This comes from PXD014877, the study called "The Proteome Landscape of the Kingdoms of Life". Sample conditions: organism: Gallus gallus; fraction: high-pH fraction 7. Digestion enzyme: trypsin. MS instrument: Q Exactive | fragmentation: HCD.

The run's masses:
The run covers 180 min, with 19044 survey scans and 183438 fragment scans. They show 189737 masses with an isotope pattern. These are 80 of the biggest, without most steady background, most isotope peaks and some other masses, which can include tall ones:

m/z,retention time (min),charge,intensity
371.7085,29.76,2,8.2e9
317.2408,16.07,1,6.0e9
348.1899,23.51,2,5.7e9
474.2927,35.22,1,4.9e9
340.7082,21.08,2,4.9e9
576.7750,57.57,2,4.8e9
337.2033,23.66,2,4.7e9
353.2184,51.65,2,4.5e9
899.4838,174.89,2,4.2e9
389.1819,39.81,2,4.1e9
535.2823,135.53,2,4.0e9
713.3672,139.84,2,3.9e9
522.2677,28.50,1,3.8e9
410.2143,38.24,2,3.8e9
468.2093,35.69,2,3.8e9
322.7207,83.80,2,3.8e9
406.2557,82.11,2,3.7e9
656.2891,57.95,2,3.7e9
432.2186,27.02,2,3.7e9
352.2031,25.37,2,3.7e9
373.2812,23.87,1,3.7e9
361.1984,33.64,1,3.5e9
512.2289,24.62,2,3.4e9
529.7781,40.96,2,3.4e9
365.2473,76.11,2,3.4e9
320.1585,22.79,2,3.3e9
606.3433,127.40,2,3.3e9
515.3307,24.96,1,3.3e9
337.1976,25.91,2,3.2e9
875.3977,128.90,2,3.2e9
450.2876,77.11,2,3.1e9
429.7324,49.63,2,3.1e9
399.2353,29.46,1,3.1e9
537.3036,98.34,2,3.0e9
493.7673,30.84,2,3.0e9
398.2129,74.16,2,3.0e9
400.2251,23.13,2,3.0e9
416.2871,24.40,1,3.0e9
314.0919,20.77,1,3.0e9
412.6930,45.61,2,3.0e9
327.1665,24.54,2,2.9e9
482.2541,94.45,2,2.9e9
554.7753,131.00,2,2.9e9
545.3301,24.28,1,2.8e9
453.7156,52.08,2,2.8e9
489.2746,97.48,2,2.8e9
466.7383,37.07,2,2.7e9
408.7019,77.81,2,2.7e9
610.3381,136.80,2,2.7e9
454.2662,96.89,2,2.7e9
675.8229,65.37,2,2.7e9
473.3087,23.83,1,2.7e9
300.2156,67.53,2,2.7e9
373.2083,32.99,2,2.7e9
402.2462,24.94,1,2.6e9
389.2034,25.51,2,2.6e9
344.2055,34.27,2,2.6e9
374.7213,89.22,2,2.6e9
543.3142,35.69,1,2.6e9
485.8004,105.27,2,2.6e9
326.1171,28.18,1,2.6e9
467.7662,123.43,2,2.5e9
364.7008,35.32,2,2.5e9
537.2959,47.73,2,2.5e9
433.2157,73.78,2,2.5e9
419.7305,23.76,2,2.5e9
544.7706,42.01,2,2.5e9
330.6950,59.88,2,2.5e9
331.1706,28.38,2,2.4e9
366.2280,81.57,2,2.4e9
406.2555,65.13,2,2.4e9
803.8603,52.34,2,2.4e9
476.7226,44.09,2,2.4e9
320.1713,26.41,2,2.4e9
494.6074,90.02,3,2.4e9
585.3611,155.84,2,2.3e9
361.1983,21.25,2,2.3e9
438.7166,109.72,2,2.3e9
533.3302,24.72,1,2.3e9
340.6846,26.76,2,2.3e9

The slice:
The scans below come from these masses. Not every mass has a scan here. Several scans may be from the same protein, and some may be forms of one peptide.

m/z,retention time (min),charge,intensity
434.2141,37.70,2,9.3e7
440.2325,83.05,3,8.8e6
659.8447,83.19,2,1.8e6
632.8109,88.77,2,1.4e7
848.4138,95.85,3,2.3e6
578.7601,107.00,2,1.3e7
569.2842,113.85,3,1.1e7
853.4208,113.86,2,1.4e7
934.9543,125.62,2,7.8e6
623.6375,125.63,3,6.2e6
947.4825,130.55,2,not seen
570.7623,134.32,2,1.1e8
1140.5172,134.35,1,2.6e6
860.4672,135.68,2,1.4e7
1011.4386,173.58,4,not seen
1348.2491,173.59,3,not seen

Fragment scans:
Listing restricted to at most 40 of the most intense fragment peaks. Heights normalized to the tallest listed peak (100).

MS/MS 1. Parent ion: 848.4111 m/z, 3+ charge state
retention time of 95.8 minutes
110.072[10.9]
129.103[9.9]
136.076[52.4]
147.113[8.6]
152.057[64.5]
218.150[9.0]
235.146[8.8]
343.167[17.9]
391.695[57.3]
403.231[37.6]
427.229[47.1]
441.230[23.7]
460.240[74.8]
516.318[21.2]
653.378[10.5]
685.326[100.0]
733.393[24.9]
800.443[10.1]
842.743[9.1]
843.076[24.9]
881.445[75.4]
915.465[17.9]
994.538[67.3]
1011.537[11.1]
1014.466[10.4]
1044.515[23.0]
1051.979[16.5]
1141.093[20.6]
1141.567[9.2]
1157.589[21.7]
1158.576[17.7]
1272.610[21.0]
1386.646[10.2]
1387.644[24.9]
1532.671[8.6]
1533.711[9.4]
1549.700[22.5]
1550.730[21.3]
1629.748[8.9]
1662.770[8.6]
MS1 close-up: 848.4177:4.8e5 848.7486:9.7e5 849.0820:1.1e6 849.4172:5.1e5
Likeliest peptide: TSRPENPVIYNNNEDFHIGQAK
Estimated confidence: 99%
Assigned peaks:
110.072[10.9] [immonium H]
129.103[9.9] [y1-H2O]
136.076[52.4] [immonium Y]
147.113[8.6] [y1]
152.057[64.5] [?]
218.150[9.0] [y2]
235.146[8.8] [?]
343.167[17.9] [b6²⁺]
391.695[57.3] [b7²⁺]
403.231[37.6] [y4]
427.229[47.1] [?]
441.230[23.7] [b8²⁺]
460.240[74.8] [?]
516.318[21.2] [y5]
653.378[10.5] [y6]
685.326[100.0] [b6]
733.393[24.9] [?]
800.443[10.1] [y7]
842.743[9.1] [p-NH3³⁺]
843.076[24.9] [p-NH3³⁺ M+1]
881.445[75.4] [b8]
915.465[17.9] [y8]
994.538[67.3] [b9]
1011.537[11.1] [?]
1014.466[10.4] [b17²⁺]
1044.515[23.0] [y9]
1051.979[16.5] [?]
1141.093[20.6] [?]
1141.567[9.2] [?]
1157.589[21.7] [b10]
1158.576[17.7] [y10]
1272.610[21.0] [y11]
1386.646[10.2] [y12]
1387.644[24.9] [?]
1532.671[8.6] [y13-NH3]
1533.711[9.4] [?]
1549.700[22.5] [y13]
1550.730[21.3] [?]
1629.748[8.9] [?]
1662.770[8.6] [y14]

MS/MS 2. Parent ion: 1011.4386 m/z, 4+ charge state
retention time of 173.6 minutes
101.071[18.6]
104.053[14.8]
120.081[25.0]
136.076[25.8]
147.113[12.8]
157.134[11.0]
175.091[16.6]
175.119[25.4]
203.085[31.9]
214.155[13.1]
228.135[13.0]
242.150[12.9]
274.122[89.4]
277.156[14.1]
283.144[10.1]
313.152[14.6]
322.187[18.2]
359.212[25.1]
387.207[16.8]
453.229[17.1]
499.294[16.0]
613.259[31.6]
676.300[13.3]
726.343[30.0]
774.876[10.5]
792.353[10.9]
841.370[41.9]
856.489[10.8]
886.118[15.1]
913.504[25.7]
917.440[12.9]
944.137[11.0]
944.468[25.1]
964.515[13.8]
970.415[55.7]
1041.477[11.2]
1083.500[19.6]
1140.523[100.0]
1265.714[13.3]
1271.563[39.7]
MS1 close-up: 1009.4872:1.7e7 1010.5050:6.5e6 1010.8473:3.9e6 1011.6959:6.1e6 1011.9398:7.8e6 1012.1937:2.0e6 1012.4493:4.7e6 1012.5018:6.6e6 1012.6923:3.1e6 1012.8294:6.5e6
Likeliest peptide: MAAISESNINLC(+57.02)GSHC(+57.02)GVSIGEDGPSQMGLEDLC(+57.02)MFR
Estimated confidence: 90%
Assigned peaks:
101.071[18.6] [immonium Q]
104.053[14.8] [immonium M]
120.081[25.0] [immonium F]
136.076[25.8] [?]
147.113[12.8] [?]
157.134[11.0] [?]
175.091[16.6] [a2]
175.119[25.4] [y1]
203.085[31.9] [b2]
214.155[13.1] [?]
228.135[13.0] [int(NI)]
242.150[12.9] [?]
274.122[89.4] [b3]
277.156[14.1] [?]
283.144[10.1] [?]
313.152[14.6] [int(PSQ)]
322.187[18.2] [y2]
359.212[25.1] [a4]
387.207[16.8] [b4]
453.229[17.1] [y3]
499.294[16.0] [?]
613.259[31.6] [y4]
676.300[13.3] [?]
726.343[30.0] [y5]
774.876[10.5] [?]
792.353[10.9] [y13²⁺]
841.370[41.9] [y6]
856.489[10.8] [?]
886.118[15.1] [?]
913.504[25.7] [?]
917.440[12.9] [b9]
944.137[11.0] [?]
944.468[25.1] [?]
964.515[13.8] [?]
970.415[55.7] [y7]
1041.477[11.2] [?]
1083.500[19.6] [y8]
1140.523[100.0] [y9]
1265.714[13.3] [?]
1271.563[39.7] [y10]

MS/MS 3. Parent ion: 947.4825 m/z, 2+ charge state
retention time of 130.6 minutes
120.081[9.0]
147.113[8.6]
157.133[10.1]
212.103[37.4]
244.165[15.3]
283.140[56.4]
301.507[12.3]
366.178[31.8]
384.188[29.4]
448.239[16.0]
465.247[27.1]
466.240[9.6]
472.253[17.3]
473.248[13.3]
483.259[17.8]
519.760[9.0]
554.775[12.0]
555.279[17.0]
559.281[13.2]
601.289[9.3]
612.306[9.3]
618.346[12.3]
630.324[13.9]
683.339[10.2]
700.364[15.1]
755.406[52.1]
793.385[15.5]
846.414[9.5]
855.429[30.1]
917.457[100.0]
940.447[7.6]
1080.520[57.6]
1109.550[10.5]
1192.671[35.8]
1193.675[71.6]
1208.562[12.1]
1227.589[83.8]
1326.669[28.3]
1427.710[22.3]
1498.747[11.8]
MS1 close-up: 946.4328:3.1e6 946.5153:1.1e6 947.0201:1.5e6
Likeliest peptide: AIPNATVFYPSDAVATEK
Estimated confidence: 99%
Assigned peaks:
120.081[9.0] [immonium F]
147.113[8.6] [y1]
157.133[10.1] [a2]
212.103[37.4] [int(PN)]
244.165[15.3] [?]
283.140[56.4] [int(PNA)]
301.507[12.3] [?]
366.178[31.8] [?]
384.188[29.4] [int(PNAT)]
448.239[16.0] [y4]
465.247[27.1] [?]
466.240[9.6] [?]
472.253[17.3] [?]
473.248[13.3] [?]
483.259[17.8] [int(PNATV)]
519.760[9.0] [?]
554.775[12.0] [?]
555.279[17.0] [?]
559.281[13.2] [?]
601.289[9.3] [?]
612.306[9.3] [?]
618.346[12.3] [y6]
630.324[13.9] [int(PNATVF)]
683.339[10.2] [?]
700.364[15.1] [?]
755.406[52.1] [?]
793.385[15.5] [?]
846.414[9.5] [y16-H2O²⁺]
855.429[30.1] [y16²⁺]
917.457[100.0] [y9]
940.447[7.6] [?]
1080.520[57.6] [y10]
1109.550[10.5] [?]
1192.671[35.8] [?]
1193.675[71.6] [?]
1208.562[12.1] [?]
1227.589[83.8] [y11]
1326.669[28.3] [y12]
1427.710[22.3] [y13]
1498.747[11.8] [y14]

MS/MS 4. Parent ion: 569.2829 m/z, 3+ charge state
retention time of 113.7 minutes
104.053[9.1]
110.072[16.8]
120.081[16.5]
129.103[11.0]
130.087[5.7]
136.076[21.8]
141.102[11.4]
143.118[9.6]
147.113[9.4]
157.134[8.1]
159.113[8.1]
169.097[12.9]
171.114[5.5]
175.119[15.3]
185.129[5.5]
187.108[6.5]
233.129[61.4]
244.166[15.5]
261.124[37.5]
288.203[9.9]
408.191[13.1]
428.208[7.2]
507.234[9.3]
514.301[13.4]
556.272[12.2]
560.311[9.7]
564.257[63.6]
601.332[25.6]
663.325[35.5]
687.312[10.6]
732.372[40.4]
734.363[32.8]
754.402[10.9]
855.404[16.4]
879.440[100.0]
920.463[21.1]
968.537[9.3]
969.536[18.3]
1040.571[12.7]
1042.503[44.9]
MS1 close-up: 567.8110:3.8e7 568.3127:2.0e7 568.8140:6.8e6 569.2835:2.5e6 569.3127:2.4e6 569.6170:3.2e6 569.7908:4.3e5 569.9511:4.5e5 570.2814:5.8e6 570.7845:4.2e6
Likeliest peptide: IAEQNMVSVAVGC(+57.02)ATR
Estimated confidence: 99%
Assigned peaks:
104.053[9.1] [immonium M]
110.072[16.8] [?]
120.081[16.5] [?]
129.103[11.0] [?]
130.087[5.7] [?]
136.076[21.8] [?]
141.102[11.4] [?]
143.118[9.6] [?]
147.113[9.4] [?]
157.134[8.1] [a2]
159.113[8.1] [?]
169.097[12.9] [?]
171.114[5.5] [?]
175.119[15.3] [y1]
185.129[5.5] [b2]
187.108[6.5] [?]
233.129[61.4] [?]
244.166[15.5] [?]
261.124[37.5] [?]
288.203[9.9] [?]
408.191[13.1] [?]
428.208[7.2] [?]
507.234[9.3] [y4]
514.301[13.4] [?]
556.272[12.2] [b5]
560.311[9.7] [?]
564.257[63.6] [y5]
601.332[25.6] [?]
663.325[35.5] [y6]
687.312[10.6] [b6]
732.372[40.4] [?]
734.363[32.8] [y7]
754.402[10.9] [?]
855.404[16.4] [b8-H2O]
879.440[100.0] [?]
920.463[21.1] [y9]
968.537[9.3] [?]
969.536[18.3] [?]
1040.571[12.7] [?]
1042.503[44.9] [?]

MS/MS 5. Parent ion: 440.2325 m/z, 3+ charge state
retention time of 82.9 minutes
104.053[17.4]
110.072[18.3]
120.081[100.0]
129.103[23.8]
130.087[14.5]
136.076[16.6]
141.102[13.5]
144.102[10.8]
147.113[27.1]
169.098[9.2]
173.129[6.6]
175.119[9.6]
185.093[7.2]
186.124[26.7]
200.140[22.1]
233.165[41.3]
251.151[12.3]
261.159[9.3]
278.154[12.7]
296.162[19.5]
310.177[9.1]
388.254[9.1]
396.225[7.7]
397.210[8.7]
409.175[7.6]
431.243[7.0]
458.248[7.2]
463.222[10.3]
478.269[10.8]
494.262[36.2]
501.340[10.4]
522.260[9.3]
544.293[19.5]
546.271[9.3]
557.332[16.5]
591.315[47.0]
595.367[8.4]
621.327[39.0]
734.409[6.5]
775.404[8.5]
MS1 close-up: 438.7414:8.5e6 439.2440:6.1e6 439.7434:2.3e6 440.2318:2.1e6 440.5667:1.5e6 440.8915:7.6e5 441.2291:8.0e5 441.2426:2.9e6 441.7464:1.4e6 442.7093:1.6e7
Likeliest peptide: NIK(+57.02)MPSPPSYK
Estimated confidence: 55%
Runners-up: (+57.02)-NIKMPSPPSYK 15%
Assigned peaks, taking the likeliest candidate:
104.053[17.4] [immonium M]
110.072[18.3] [?]
120.081[100.0] [?]
129.103[23.8] [y1-H2O]
130.087[14.5] [y1-NH3]
136.076[16.6] [immonium Y]
141.102[13.5] [?]
144.102[10.8] [?]
147.113[27.1] [y1]
169.098[9.2] [?]
173.129[6.6] [?]
175.119[9.6] [?]
185.093[7.2] [?]
186.124[26.7] [?]
200.140[22.1] [a2]
233.165[41.3] [?]
251.151[12.3] [?]
261.159[9.3] [?]
278.154[12.7] [?]
296.162[19.5] [y5²⁺]
310.177[9.1] [y2]
388.254[9.1] [?]
396.225[7.7] [b3-NH3]
397.210[8.7] [y3]
409.175[7.6] [?]
431.243[7.0] [?]
458.248[7.2] [?]
463.222[10.3] [?]
478.269[10.8] [?]
494.262[36.2] [y4]
501.340[10.4] [?]
522.260[9.3] [?]
544.293[19.5] [b4]
546.271[9.3] [?]
557.332[16.5] [?]
591.315[47.0] [y5]
595.367[8.4] [?]
621.327[39.0] [?]
734.409[6.5] [?]
775.404[8.5] [y7]

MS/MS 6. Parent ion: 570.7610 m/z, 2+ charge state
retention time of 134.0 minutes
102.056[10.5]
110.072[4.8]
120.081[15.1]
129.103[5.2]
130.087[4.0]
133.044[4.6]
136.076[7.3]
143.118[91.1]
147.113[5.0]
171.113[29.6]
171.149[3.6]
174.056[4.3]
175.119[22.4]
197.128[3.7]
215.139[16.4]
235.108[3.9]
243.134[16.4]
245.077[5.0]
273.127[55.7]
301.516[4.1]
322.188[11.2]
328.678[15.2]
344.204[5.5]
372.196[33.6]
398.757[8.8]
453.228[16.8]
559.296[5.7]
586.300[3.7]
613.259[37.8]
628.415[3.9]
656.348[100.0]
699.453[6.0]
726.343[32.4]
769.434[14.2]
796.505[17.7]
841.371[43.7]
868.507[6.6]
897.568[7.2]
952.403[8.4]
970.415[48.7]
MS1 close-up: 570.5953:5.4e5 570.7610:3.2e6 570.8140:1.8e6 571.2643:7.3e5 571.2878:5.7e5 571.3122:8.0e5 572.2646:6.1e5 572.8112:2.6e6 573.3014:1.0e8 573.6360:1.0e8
Compared with scan 2, the neutral mass is about 2902.22 Da lighter. Shared peaks include scan 2's y1, y2, y3, y4, y5, y6 and y7.
Likeliest peptide: GLEDLC(+57.02)MFR
Estimated confidence: 99%
Assigned peaks:
102.056[10.5] [immonium E]
110.072[4.8] [?]
120.081[15.1] [immonium F]
129.103[5.2] [?]
130.087[4.0] [?]
133.044[4.6] [immonium C(cam)]
136.076[7.3] [?]
143.118[91.1] [a2]
147.113[5.0] [?]
171.113[29.6] [b2]
171.149[3.6] [?]
174.056[4.3] [?]
175.119[22.4] [y1]
197.128[3.7] [?]
215.139[16.4] [int(LE-CO)]
235.108[3.9] [?]
243.134[16.4] [int(LE)]
245.077[5.0] [int(ED)]
273.127[55.7] [?]
301.516[4.1] [?]
322.188[11.2] [y2]
328.678[15.2] [?]
344.204[5.5] [?]
372.196[33.6] [?]
398.757[8.8] [?]
453.228[16.8] [y3]
559.296[5.7] [?]
586.300[3.7] [?]
613.259[37.8] [y4]
628.415[3.9] [?]
656.348[100.0] [?]
699.453[6.0] [?]
726.343[32.4] [y5]
769.434[14.2] [?]
796.505[17.7] [?]
841.371[43.7] [y6]
868.507[6.6] [?]
897.568[7.2] [?]
952.403[8.4] [y7-H2O]
970.415[48.7] [y7]

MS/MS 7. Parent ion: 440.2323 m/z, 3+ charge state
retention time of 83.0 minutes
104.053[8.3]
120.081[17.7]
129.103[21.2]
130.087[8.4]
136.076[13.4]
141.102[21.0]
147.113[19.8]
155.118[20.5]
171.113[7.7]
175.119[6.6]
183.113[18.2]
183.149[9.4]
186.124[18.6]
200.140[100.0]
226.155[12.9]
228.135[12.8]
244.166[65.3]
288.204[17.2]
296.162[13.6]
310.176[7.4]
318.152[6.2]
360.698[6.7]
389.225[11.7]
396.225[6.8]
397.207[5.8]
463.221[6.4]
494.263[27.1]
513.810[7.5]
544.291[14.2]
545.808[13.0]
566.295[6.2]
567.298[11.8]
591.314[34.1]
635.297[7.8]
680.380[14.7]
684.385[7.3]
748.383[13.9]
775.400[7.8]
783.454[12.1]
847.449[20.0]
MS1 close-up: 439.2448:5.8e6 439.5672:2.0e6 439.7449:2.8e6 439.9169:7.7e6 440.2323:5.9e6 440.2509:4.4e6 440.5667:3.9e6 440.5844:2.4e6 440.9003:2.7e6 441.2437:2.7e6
Likeliest peptide: NIK(+57.02)MPSPPSYK
Estimated confidence: 70%
Assigned peaks:
104.053[8.3] [immonium M]
120.081[17.7] [?]
129.103[21.2] [y1-H2O]
130.087[8.4] [y1-NH3]
136.076[13.4] [immonium Y]
141.102[21.0] [?]
147.113[19.8] [y1]
155.118[20.5] [?]
171.113[7.7] [?]
175.119[6.6] [?]
183.113[18.2] [?]
183.149[9.4] [?]
186.124[18.6] [?]
200.140[100.0] [a2]
226.155[12.9] [?]
228.135[12.8] [b2]
244.166[65.3] [?]
288.204[17.2] [?]
296.162[13.6] [y5²⁺]
310.176[7.4] [y2]
318.152[6.2] [?]
360.698[6.7] [?]
389.225[11.7] [?]
396.225[6.8] [b3-NH3]
397.207[5.8] [y3]
463.221[6.4] [?]
494.263[27.1] [y4]
513.810[7.5] [?]
544.291[14.2] [b4]
545.808[13.0] [?]
566.295[6.2] [?]
567.298[11.8] [?]
591.314[34.1] [y5]
635.297[7.8] [?]
680.380[14.7] [?]
684.385[7.3] [?]
748.383[13.9] [?]
775.400[7.8] [y7]
783.454[12.1] [?]
847.449[20.0] [?]

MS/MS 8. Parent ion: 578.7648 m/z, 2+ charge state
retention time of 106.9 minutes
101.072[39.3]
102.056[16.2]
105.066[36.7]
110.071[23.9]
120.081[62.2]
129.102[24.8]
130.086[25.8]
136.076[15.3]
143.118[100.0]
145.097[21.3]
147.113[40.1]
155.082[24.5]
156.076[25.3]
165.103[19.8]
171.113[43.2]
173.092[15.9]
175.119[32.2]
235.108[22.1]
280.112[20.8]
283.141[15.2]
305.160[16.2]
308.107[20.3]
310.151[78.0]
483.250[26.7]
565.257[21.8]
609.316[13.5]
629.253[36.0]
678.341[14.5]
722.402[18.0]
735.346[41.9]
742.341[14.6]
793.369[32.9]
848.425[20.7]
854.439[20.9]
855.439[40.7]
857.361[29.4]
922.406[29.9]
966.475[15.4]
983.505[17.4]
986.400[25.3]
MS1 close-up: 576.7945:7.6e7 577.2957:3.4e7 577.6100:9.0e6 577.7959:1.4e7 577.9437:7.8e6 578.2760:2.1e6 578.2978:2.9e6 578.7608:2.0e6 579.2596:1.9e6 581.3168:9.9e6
Relative to scan 6, the neutral mass is about 16.01 Da heavier. Recurring here: scan 6's b2 and y1. Moved by the same mass: that scan's y4 to 629.253, y5 to 742.341, y6 to 857.361, y7 to 986.400.
Likeliest peptide: GLEDLC(+57.02)M(+15.99)FR
Estimated confidence: 90%
Assigned peaks:
101.072[39.3] [?]
102.056[16.2] [immonium E]
105.066[36.7] [?]
110.071[23.9] [?]
120.081[62.2] [immonium F]
129.102[24.8] [?]
130.086[25.8] [?]
136.076[15.3] [?]
143.118[100.0] [a2]
145.097[21.3] [?]
147.113[40.1] [?]
155.082[24.5] [?]
156.076[25.3] [?]
165.103[19.8] [?]
171.113[43.2] [b2]
173.092[15.9] [?]
175.119[32.2] [y1]
235.108[22.1] [?]
280.112[20.8] [?]
283.141[15.2] [?]
305.160[16.2] [y2-NH3]
308.107[20.3] [?]
310.151[78.0] [?]
483.250[26.7] [?]
565.257[21.8] [y4-CH4SO]
609.316[13.5] [?]
629.253[36.0] [y4]
678.341[14.5] [y5-CH4SO]
722.402[18.0] [?]
735.346[41.9] [?]
742.341[14.6] [y5]
793.369[32.9] [y6-CH4SO]
848.425[20.7] [?]
854.439[20.9] [?]
855.439[40.7] [?]
857.361[29.4] [y6]
922.406[29.9] [y7-CH4SO]
966.475[15.4] [?]
983.505[17.4] [?]
986.400[25.3] [y7]

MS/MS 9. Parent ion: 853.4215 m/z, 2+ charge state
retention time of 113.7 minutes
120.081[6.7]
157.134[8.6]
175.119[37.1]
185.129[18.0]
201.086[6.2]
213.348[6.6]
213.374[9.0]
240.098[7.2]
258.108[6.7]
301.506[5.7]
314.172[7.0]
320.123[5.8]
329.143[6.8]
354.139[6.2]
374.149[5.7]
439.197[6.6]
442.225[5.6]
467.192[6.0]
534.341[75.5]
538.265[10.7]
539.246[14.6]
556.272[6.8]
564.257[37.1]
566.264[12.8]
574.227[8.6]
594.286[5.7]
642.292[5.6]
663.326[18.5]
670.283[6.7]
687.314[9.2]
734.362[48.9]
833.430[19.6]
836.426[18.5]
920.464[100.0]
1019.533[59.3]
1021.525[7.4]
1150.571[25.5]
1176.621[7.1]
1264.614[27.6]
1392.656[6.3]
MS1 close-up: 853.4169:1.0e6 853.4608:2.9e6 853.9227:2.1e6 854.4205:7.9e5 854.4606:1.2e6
The same neutral mass as scan 4, in a different charge state and at about the same time. The peaks in common include scan 4's b2, b5, b6, y1, y5, y6, y7 and y9.
Likeliest peptide: IAEQNMVSVAVGC(+57.02)ATR
Estimated confidence: 99%
Assigned peaks:
120.081[6.7] [?]
157.134[8.6] [a2]
175.119[37.1] [y1]
185.129[18.0] [b2]
201.086[6.2] [int(AE)]
213.348[6.6] [?]
213.374[9.0] [?]
240.098[7.2] [int(EQ-H2O)]
258.108[6.7] [int(EQ)]
301.506[5.7] [?]
314.172[7.0] [b3]
320.123[5.8] [?]
329.143[6.8] [int(AEQ)]
354.139[6.2] [?]
374.149[5.7] [int(QNM)]
439.197[6.6] [?]
442.225[5.6] [?]
467.192[6.0] [?]
534.341[75.5] [?]
538.265[10.7] [b5-H2O]
539.246[14.6] [b5-NH3]
556.272[6.8] [b5]
564.257[37.1] [y5]
566.264[12.8] [?]
574.227[8.6] [?]
594.286[5.7] [?]
642.292[5.6] [?]
663.326[18.5] [y6]
670.283[6.7] [b6-NH3]
687.314[9.2] [b6]
734.362[48.9] [y7]
833.430[19.6] [y8]
836.426[18.5] [?]
920.464[100.0] [y9]
1019.533[59.3] [y10]
1021.525[7.4] [?]
1150.571[25.5] [y11]
1176.621[7.1] [?]
1264.614[27.6] [y12]
1392.656[6.3] [?]

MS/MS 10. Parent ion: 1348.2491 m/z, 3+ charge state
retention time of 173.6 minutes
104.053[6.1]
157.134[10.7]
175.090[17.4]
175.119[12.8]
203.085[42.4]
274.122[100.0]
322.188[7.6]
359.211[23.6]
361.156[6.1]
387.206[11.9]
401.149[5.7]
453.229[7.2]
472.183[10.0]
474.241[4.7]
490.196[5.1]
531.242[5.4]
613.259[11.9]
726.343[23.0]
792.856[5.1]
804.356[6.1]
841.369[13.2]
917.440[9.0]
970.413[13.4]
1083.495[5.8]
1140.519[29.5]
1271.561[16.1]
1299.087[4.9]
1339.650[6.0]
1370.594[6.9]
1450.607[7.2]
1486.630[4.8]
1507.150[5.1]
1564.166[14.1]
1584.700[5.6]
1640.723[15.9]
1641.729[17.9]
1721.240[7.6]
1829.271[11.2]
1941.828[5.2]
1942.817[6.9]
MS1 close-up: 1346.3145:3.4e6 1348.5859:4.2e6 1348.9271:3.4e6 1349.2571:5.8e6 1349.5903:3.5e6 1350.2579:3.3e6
Same neutral mass as scan 2, at another charge and at about the same time. Shared peaks include scan 2's y3, y4, y5, y6, y7, y8, y9 and y10.
Likeliest peptide: MAAISESNINLC(+57.02)GSHC(+57.02)GVSIGEDGPSQMGLEDLC(+57.02)MFR
Estimated confidence: 90%
Assigned peaks:
104.053[6.1] [immonium M]
157.134[10.7] [?]
175.090[17.4] [a2]
175.119[12.8] [y1]
203.085[42.4] [b2]
274.122[100.0] [b3]
322.188[7.6] [y2]
359.211[23.6] [a4]
361.156[6.1] [?]
387.206[11.9] [b4]
401.149[5.7] [?]
453.229[7.2] [y3]
472.183[10.0] [?]
474.241[4.7] [b5]
490.196[5.1] [?]
531.242[5.4] [?]
613.259[11.9] [y4]
726.343[23.0] [y5]
792.856[5.1] [?]
804.356[6.1] [b8]
841.369[13.2] [y6]
917.440[9.0] [b9]
970.413[13.4] [y7]
1083.495[5.8] [y8]
1140.519[29.5] [y9]
1271.561[16.1] [y10]
1299.087[4.9] [?]
1339.650[6.0] [?]
1370.594[6.9] [?]
1450.607[7.2] [?]
1486.630[4.8] [?]
1507.150[5.1] [?]
1564.166[14.1] [?]
1584.700[5.6] [?]
1640.723[15.9] [y14]
1641.729[17.9] [y14 M+1]
1721.240[7.6] [?]
1829.271[11.2] [?]
1941.828[5.2] [y17]
1942.817[6.9] [y17 M+1]

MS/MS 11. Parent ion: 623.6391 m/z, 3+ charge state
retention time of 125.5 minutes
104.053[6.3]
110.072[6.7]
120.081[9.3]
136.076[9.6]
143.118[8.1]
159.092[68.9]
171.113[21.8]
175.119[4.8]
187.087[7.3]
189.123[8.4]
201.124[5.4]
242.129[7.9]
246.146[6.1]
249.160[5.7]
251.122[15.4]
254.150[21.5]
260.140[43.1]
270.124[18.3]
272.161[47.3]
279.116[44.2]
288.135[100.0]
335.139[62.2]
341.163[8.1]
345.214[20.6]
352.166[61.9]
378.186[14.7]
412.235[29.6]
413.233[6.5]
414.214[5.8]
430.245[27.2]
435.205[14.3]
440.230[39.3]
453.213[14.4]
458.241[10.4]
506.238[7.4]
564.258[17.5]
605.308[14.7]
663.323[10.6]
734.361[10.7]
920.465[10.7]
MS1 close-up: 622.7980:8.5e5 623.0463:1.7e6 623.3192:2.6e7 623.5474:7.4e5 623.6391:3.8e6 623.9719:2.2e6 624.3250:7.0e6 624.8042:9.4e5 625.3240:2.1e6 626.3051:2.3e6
Compared with scan 9, this peptide measures about 163.07 Da heavier. Recurring here: scan 9's y1, y5, y6, y7 and y9.
Likeliest peptide: YIAEQNMVSVAVGC(+57.02)ATR
Estimated confidence: 80%
Assigned peaks:
104.053[6.3] [immonium M]
110.072[6.7] [?]
120.081[9.3] [?]
136.076[9.6] [immonium Y]
143.118[8.1] [?]
159.092[68.9] [?]
171.113[21.8] [?]
175.119[4.8] [y1]
187.087[7.3] [?]
189.123[8.4] [?]
201.124[5.4] [?]
242.129[7.9] [?]
246.146[6.1] [?]
249.160[5.7] [a2]
251.122[15.4] [?]
254.150[21.5] [?]
260.140[43.1] [?]
270.124[18.3] [?]
272.161[47.3] [?]
279.116[44.2] [?]
288.135[100.0] [?]
335.139[62.2] [?]
341.163[8.1] [?]
345.214[20.6] [?]
352.166[61.9] [?]
378.186[14.7] [?]
412.235[29.6] [?]
413.233[6.5] [?]
414.214[5.8] [?]
430.245[27.2] [?]
435.205[14.3] [?]
440.230[39.3] [?]
453.213[14.4] [?]
458.241[10.4] [?]
506.238[7.4] [?]
564.258[17.5] [y5]
605.308[14.7] [?]
663.323[10.6] [y6]
734.361[10.7] [y7]
920.465[10.7] [y9]

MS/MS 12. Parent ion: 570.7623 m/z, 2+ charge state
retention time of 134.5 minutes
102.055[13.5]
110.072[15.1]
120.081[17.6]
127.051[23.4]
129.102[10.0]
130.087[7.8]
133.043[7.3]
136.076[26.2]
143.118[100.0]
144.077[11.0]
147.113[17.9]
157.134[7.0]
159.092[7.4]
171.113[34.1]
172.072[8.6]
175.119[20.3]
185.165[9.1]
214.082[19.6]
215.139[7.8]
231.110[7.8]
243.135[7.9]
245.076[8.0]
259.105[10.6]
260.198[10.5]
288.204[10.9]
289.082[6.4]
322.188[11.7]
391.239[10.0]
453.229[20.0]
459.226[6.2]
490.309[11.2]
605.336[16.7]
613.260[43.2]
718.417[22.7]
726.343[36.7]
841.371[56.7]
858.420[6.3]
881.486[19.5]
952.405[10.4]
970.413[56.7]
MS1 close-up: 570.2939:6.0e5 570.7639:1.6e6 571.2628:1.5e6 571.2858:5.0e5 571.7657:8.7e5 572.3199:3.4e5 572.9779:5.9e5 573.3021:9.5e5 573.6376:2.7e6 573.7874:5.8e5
Same precursor as scan 6. The peaks in common include scan 6's b2, y1, y2, y3, y4, y5, y6 and y7.
Likeliest peptide: GLEDLC(+57.02)MFR
Estimated confidence: 99%
Assigned peaks:
102.055[13.5] [immonium E]
110.072[15.1] [?]
120.081[17.6] [immonium F]
127.051[23.4] [?]
129.102[10.0] [?]
130.087[7.8] [?]
133.043[7.3] [immonium C(cam)]
136.076[26.2] [?]
143.118[100.0] [a2]
144.077[11.0] [?]
147.113[17.9] [?]
157.134[7.0] [?]
159.092[7.4] [?]
171.113[34.1] [b2]
172.072[8.6] [?]
175.119[20.3] [y1]
185.165[9.1] [?]
214.082[19.6] [?]
215.139[7.8] [int(LE-CO)]
231.110[7.8] [?]
243.135[7.9] [int(LE)]
245.076[8.0] [int(ED)]
259.105[10.6] [?]
260.198[10.5] [?]
288.204[10.9] [?]
289.082[6.4] [?]
322.188[11.7] [y2]
391.239[10.0] [?]
453.229[20.0] [y3]
459.226[6.2] [?]
490.309[11.2] [?]
605.336[16.7] [?]
613.260[43.2] [y4]
718.417[22.7] [?]
726.343[36.7] [y5]
841.371[56.7] [y6]
858.420[6.3] [?]
881.486[19.5] [?]
952.405[10.4] [y7-H2O]
970.413[56.7] [y7]

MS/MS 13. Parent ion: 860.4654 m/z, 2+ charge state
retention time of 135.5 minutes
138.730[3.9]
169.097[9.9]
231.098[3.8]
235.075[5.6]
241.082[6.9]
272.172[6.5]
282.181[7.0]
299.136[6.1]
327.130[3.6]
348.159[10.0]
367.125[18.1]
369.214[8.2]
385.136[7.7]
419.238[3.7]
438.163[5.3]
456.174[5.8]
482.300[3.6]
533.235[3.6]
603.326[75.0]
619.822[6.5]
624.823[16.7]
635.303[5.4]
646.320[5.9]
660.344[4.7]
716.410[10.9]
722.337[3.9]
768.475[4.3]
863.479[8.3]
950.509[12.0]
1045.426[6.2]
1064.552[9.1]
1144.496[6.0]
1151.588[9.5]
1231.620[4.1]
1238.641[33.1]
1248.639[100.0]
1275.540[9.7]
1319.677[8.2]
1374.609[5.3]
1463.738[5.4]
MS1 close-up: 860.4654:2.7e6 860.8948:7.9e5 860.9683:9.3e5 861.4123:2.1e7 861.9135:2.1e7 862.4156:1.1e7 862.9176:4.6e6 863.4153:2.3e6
Likeliest peptide: LSPALPEEDAPVVNIR
Estimated confidence: 50%
Assigned peaks:
138.730[3.9] [?]
169.097[9.9] [?]
231.098[3.8] [?]
235.075[5.6] [?]
241.082[6.9] [?]
272.172[6.5] [?]
282.181[7.0] [?]
299.136[6.1] [?]
327.130[3.6] [?]
348.159[10.0] [?]
367.125[18.1] [?]
369.214[8.2] [b4]
385.136[7.7] [?]
419.238[3.7] [?]
438.163[5.3] [?]
456.174[5.8] [?]
482.300[3.6] [b5]
533.235[3.6] [?]
603.326[75.0] [?]
619.822[6.5] [y11²⁺]
624.823[16.7] [?]
635.303[5.4] [?]
646.320[5.9] [?]
660.344[4.7] [?]
716.410[10.9] [?]
722.337[3.9] [?]
768.475[4.3] [y7]
863.479[8.3] [?]
950.509[12.0] [?]
1045.426[6.2] [?]
1064.552[9.1] [?]
1144.496[6.0] [?]
1151.588[9.5] [?]
1231.620[4.1] [?]
1238.641[33.1] [y11]
1248.639[100.0] [?]
1275.540[9.7] [?]
1319.677[8.2] [?]
1374.609[5.3] [?]
1463.738[5.4] [?]

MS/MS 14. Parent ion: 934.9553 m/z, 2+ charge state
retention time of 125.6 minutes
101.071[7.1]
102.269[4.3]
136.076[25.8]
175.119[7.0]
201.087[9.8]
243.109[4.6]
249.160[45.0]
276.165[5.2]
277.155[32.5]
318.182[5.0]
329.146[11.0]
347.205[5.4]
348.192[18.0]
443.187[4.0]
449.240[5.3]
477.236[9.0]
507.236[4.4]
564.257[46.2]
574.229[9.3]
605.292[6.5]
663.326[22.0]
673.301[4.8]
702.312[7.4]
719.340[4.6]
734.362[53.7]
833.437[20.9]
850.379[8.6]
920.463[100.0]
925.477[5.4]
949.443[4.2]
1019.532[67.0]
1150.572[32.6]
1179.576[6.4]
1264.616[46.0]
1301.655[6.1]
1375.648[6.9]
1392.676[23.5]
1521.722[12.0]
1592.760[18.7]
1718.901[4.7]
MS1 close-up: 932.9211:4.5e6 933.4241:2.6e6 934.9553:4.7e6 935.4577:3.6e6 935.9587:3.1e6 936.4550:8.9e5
Relative to scan 9, the neutral mass is about 163.07 Da heavier. Recurring here: that scan's y5, y6, y7, y8, y9, y10, y11 and y12. Shifted by that mass: that scan's b2 to 348.192 (b3 here), b3 to 477.236 (b4 here), b5 to 719.340 (b6 here), b6 to 850.379 (b7 here).
Likeliest peptide: YIAEQNMVSVAVGC(+57.02)ATR
Estimated confidence: 99%
Assigned peaks:
101.071[7.1] [immonium Q]
102.269[4.3] [?]
136.076[25.8] [immonium Y]
175.119[7.0] [y1]
201.087[9.8] [int(AE)]
243.109[4.6] [int(QN)]
249.160[45.0] [a2]
276.165[5.2] [y2]
277.155[32.5] [b2]
318.182[5.0] [?]
329.146[11.0] [int(AEQ)]
347.205[5.4] [y3]
348.192[18.0] [b3]
443.187[4.0] [int(AEQN)]
449.240[5.3] [a4]
477.236[9.0] [b4]
507.236[4.4] [y4]
564.257[46.2] [y5]
574.229[9.3] [?]
605.292[6.5] [b5]
663.326[22.0] [y6]
673.301[4.8] [?]
702.312[7.4] [b6-NH3]
719.340[4.6] [b6]
734.362[53.7] [y7]
833.437[20.9] [y8]
850.379[8.6] [b7]
920.463[100.0] [y9]
925.477[5.4] [?]
949.443[4.2] [b8]
1019.532[67.0] [y10]
1150.572[32.6] [y11]
1179.576[6.4] [?]
1264.616[46.0] [y12]
1301.655[6.1] [?]
1375.648[6.9] [y13-NH3]
1392.676[23.5] [y13]
1521.722[12.0] [y14]
1592.760[18.7] [y15]
1718.901[4.7] [?]

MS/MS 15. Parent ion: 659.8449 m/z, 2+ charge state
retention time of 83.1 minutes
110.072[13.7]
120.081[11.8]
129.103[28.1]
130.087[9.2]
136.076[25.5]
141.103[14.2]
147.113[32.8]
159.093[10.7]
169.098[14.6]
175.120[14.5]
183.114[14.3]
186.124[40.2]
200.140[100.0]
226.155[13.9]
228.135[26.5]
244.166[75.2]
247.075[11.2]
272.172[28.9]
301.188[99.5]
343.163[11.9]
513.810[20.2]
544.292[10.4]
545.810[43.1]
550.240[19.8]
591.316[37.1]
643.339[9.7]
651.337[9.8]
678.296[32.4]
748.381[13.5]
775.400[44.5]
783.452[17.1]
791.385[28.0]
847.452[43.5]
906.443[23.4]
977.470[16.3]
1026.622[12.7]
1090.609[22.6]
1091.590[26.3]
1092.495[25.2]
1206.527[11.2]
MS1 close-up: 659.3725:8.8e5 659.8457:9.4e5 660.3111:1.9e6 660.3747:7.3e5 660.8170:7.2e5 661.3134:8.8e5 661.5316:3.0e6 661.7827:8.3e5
Likeliest peptide: NIK(+57.02)MPSPPSYK
Estimated confidence: 90%
Assigned peaks:
110.072[13.7] [?]
120.081[11.8] [?]
129.103[28.1] [y1-H2O]
130.087[9.2] [y1-NH3]
136.076[25.5] [immonium Y]
141.103[14.2] [?]
147.113[32.8] [y1]
159.093[10.7] [?]
169.098[14.6] [?]
175.120[14.5] [?]
183.114[14.3] [?]
186.124[40.2] [?]
200.140[100.0] [a2]
226.155[13.9] [?]
228.135[26.5] [b2]
244.166[75.2] [?]
247.075[11.2] [?]
272.172[28.9] [?]
301.188[99.5] [?]
343.163[11.9] [?]
513.810[20.2] [?]
544.292[10.4] [b4]
545.810[43.1] [?]
550.240[19.8] [?]
591.316[37.1] [y5]
643.339[9.7] [?]
651.337[9.8] [p-NH3²⁺]
678.296[32.4] [?]
748.381[13.5] [?]
775.400[44.5] [y7]
783.452[17.1] [?]
791.385[28.0] [?]
847.452[43.5] [?]
906.443[23.4] [y8]
977.470[16.3] [?]
1026.622[12.7] [?]
1090.609[22.6] [?]
1091.590[26.3] [?]
1092.495[25.2] [?]
1206.527[11.2] [?]

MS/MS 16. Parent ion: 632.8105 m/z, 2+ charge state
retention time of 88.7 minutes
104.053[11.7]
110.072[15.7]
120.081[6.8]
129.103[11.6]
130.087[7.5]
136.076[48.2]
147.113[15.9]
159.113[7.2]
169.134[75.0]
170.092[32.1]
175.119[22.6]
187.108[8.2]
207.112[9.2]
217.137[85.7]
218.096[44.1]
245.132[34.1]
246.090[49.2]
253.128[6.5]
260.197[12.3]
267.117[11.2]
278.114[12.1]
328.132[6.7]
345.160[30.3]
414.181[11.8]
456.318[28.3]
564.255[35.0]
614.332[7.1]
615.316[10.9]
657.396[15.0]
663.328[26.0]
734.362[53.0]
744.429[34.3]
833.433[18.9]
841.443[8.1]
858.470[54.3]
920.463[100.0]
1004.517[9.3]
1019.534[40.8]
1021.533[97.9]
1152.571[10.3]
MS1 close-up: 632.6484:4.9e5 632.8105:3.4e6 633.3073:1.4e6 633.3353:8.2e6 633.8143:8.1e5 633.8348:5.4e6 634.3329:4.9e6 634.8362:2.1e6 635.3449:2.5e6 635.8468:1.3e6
Compared with scan 4, this peptide measures about 441.22 Da lighter. Shared peaks include scan 4's y1, y5, y6, y7 and y9. Shifted by that mass: scan 4's b6 to 246.090 (b2 here).
Likeliest peptide: NMVSVAVGC(+57.02)ATR
Estimated confidence: 99%
Assigned peaks:
104.053[11.7] [immonium M]
110.072[15.7] [?]
120.081[6.8] [?]
129.103[11.6] [?]
130.087[7.5] [?]
136.076[48.2] [?]
147.113[15.9] [?]
159.113[7.2] [int(VS-CO)]
169.134[75.0] [?]
170.092[32.1] [?]
175.119[22.6] [y1]
187.108[8.2] [int(VS)]
207.112[9.2] [?]
217.137[85.7] [?]
218.096[44.1] [a2]
245.132[34.1] [?]
246.090[49.2] [b2]
253.128[6.5] [?]
260.197[12.3] [?]
267.117[11.2] [?]
278.114[12.1] [?]
328.132[6.7] [b3-NH3]
345.160[30.3] [b3]
414.181[11.8] [b4-H2O]
456.318[28.3] [?]
564.255[35.0] [y5]
614.332[7.1] [?]
615.316[10.9] [?]
657.396[15.0] [?]
663.328[26.0] [y6]
734.362[53.0] [y7]
744.429[34.3] [?]
833.433[18.9] [y8]
841.443[8.1] [?]
858.470[54.3] [?]
920.463[100.0] [y9]
1004.517[9.3] [?]
1019.534[40.8] [y10]
1021.533[97.9] [?]
1152.571[10.3] [?]

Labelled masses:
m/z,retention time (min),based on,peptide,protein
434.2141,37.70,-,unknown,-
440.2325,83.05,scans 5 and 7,NIK(+57.02)MPSPPSYK (uncertain),"TKT, if the peptide is right"
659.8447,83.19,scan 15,NIK(+57.02)MPSPPSYK,TKT
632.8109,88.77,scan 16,NMVSVAVGC(+57.02)ATR,TKT
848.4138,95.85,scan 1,TSRPENPVIYNNNEDFHIGQAK,TKT
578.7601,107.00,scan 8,GLEDLC(+57.02)M(+15.99)FR,TKT
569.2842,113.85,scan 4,IAEQNMVSVAVGC(+57.02)ATR,TKT
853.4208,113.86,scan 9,IAEQNMVSVAVGC(+57.02)ATR,TKT
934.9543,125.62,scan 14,YIAEQNMVSVAVGC(+57.02)ATR,TKT
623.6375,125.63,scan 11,YIAEQNMVSVAVGC(+57.02)ATR (uncertain),"TKT, if the peptide is right"
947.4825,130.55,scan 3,AIPNATVFYPSDAVATEK,TKT
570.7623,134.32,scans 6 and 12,GLEDLC(+57.02)MFR,TKT
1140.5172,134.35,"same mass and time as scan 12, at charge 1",GLEDLC(+57.02)MFR,TKT
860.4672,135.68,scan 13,LSPALPEEDAPVVNIR (uncertain),"TKT, if the peptide is right"
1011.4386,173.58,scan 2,MAAISESNINLC(+57.02)GSHC(+57.02)GVSIGEDGPSQMGLEDLC(+57.02)MFR,TKT
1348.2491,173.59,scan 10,MAAISESNINLC(+57.02)GSHC(+57.02)GVSIGEDGPSQMGLEDLC(+57.02)MFR,TKT

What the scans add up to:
- Scans 1, 2, 3, 4, 6, 8, 9, 10, 12, 14, 15 and 16: 8 peptides of Transketolase (TKT, F1P1A5). These scans cover residues 300-310, 363-379, 402-456 and 472-493 of its 627 residues. Scans 5, 7, 11 and 13 may belong here too.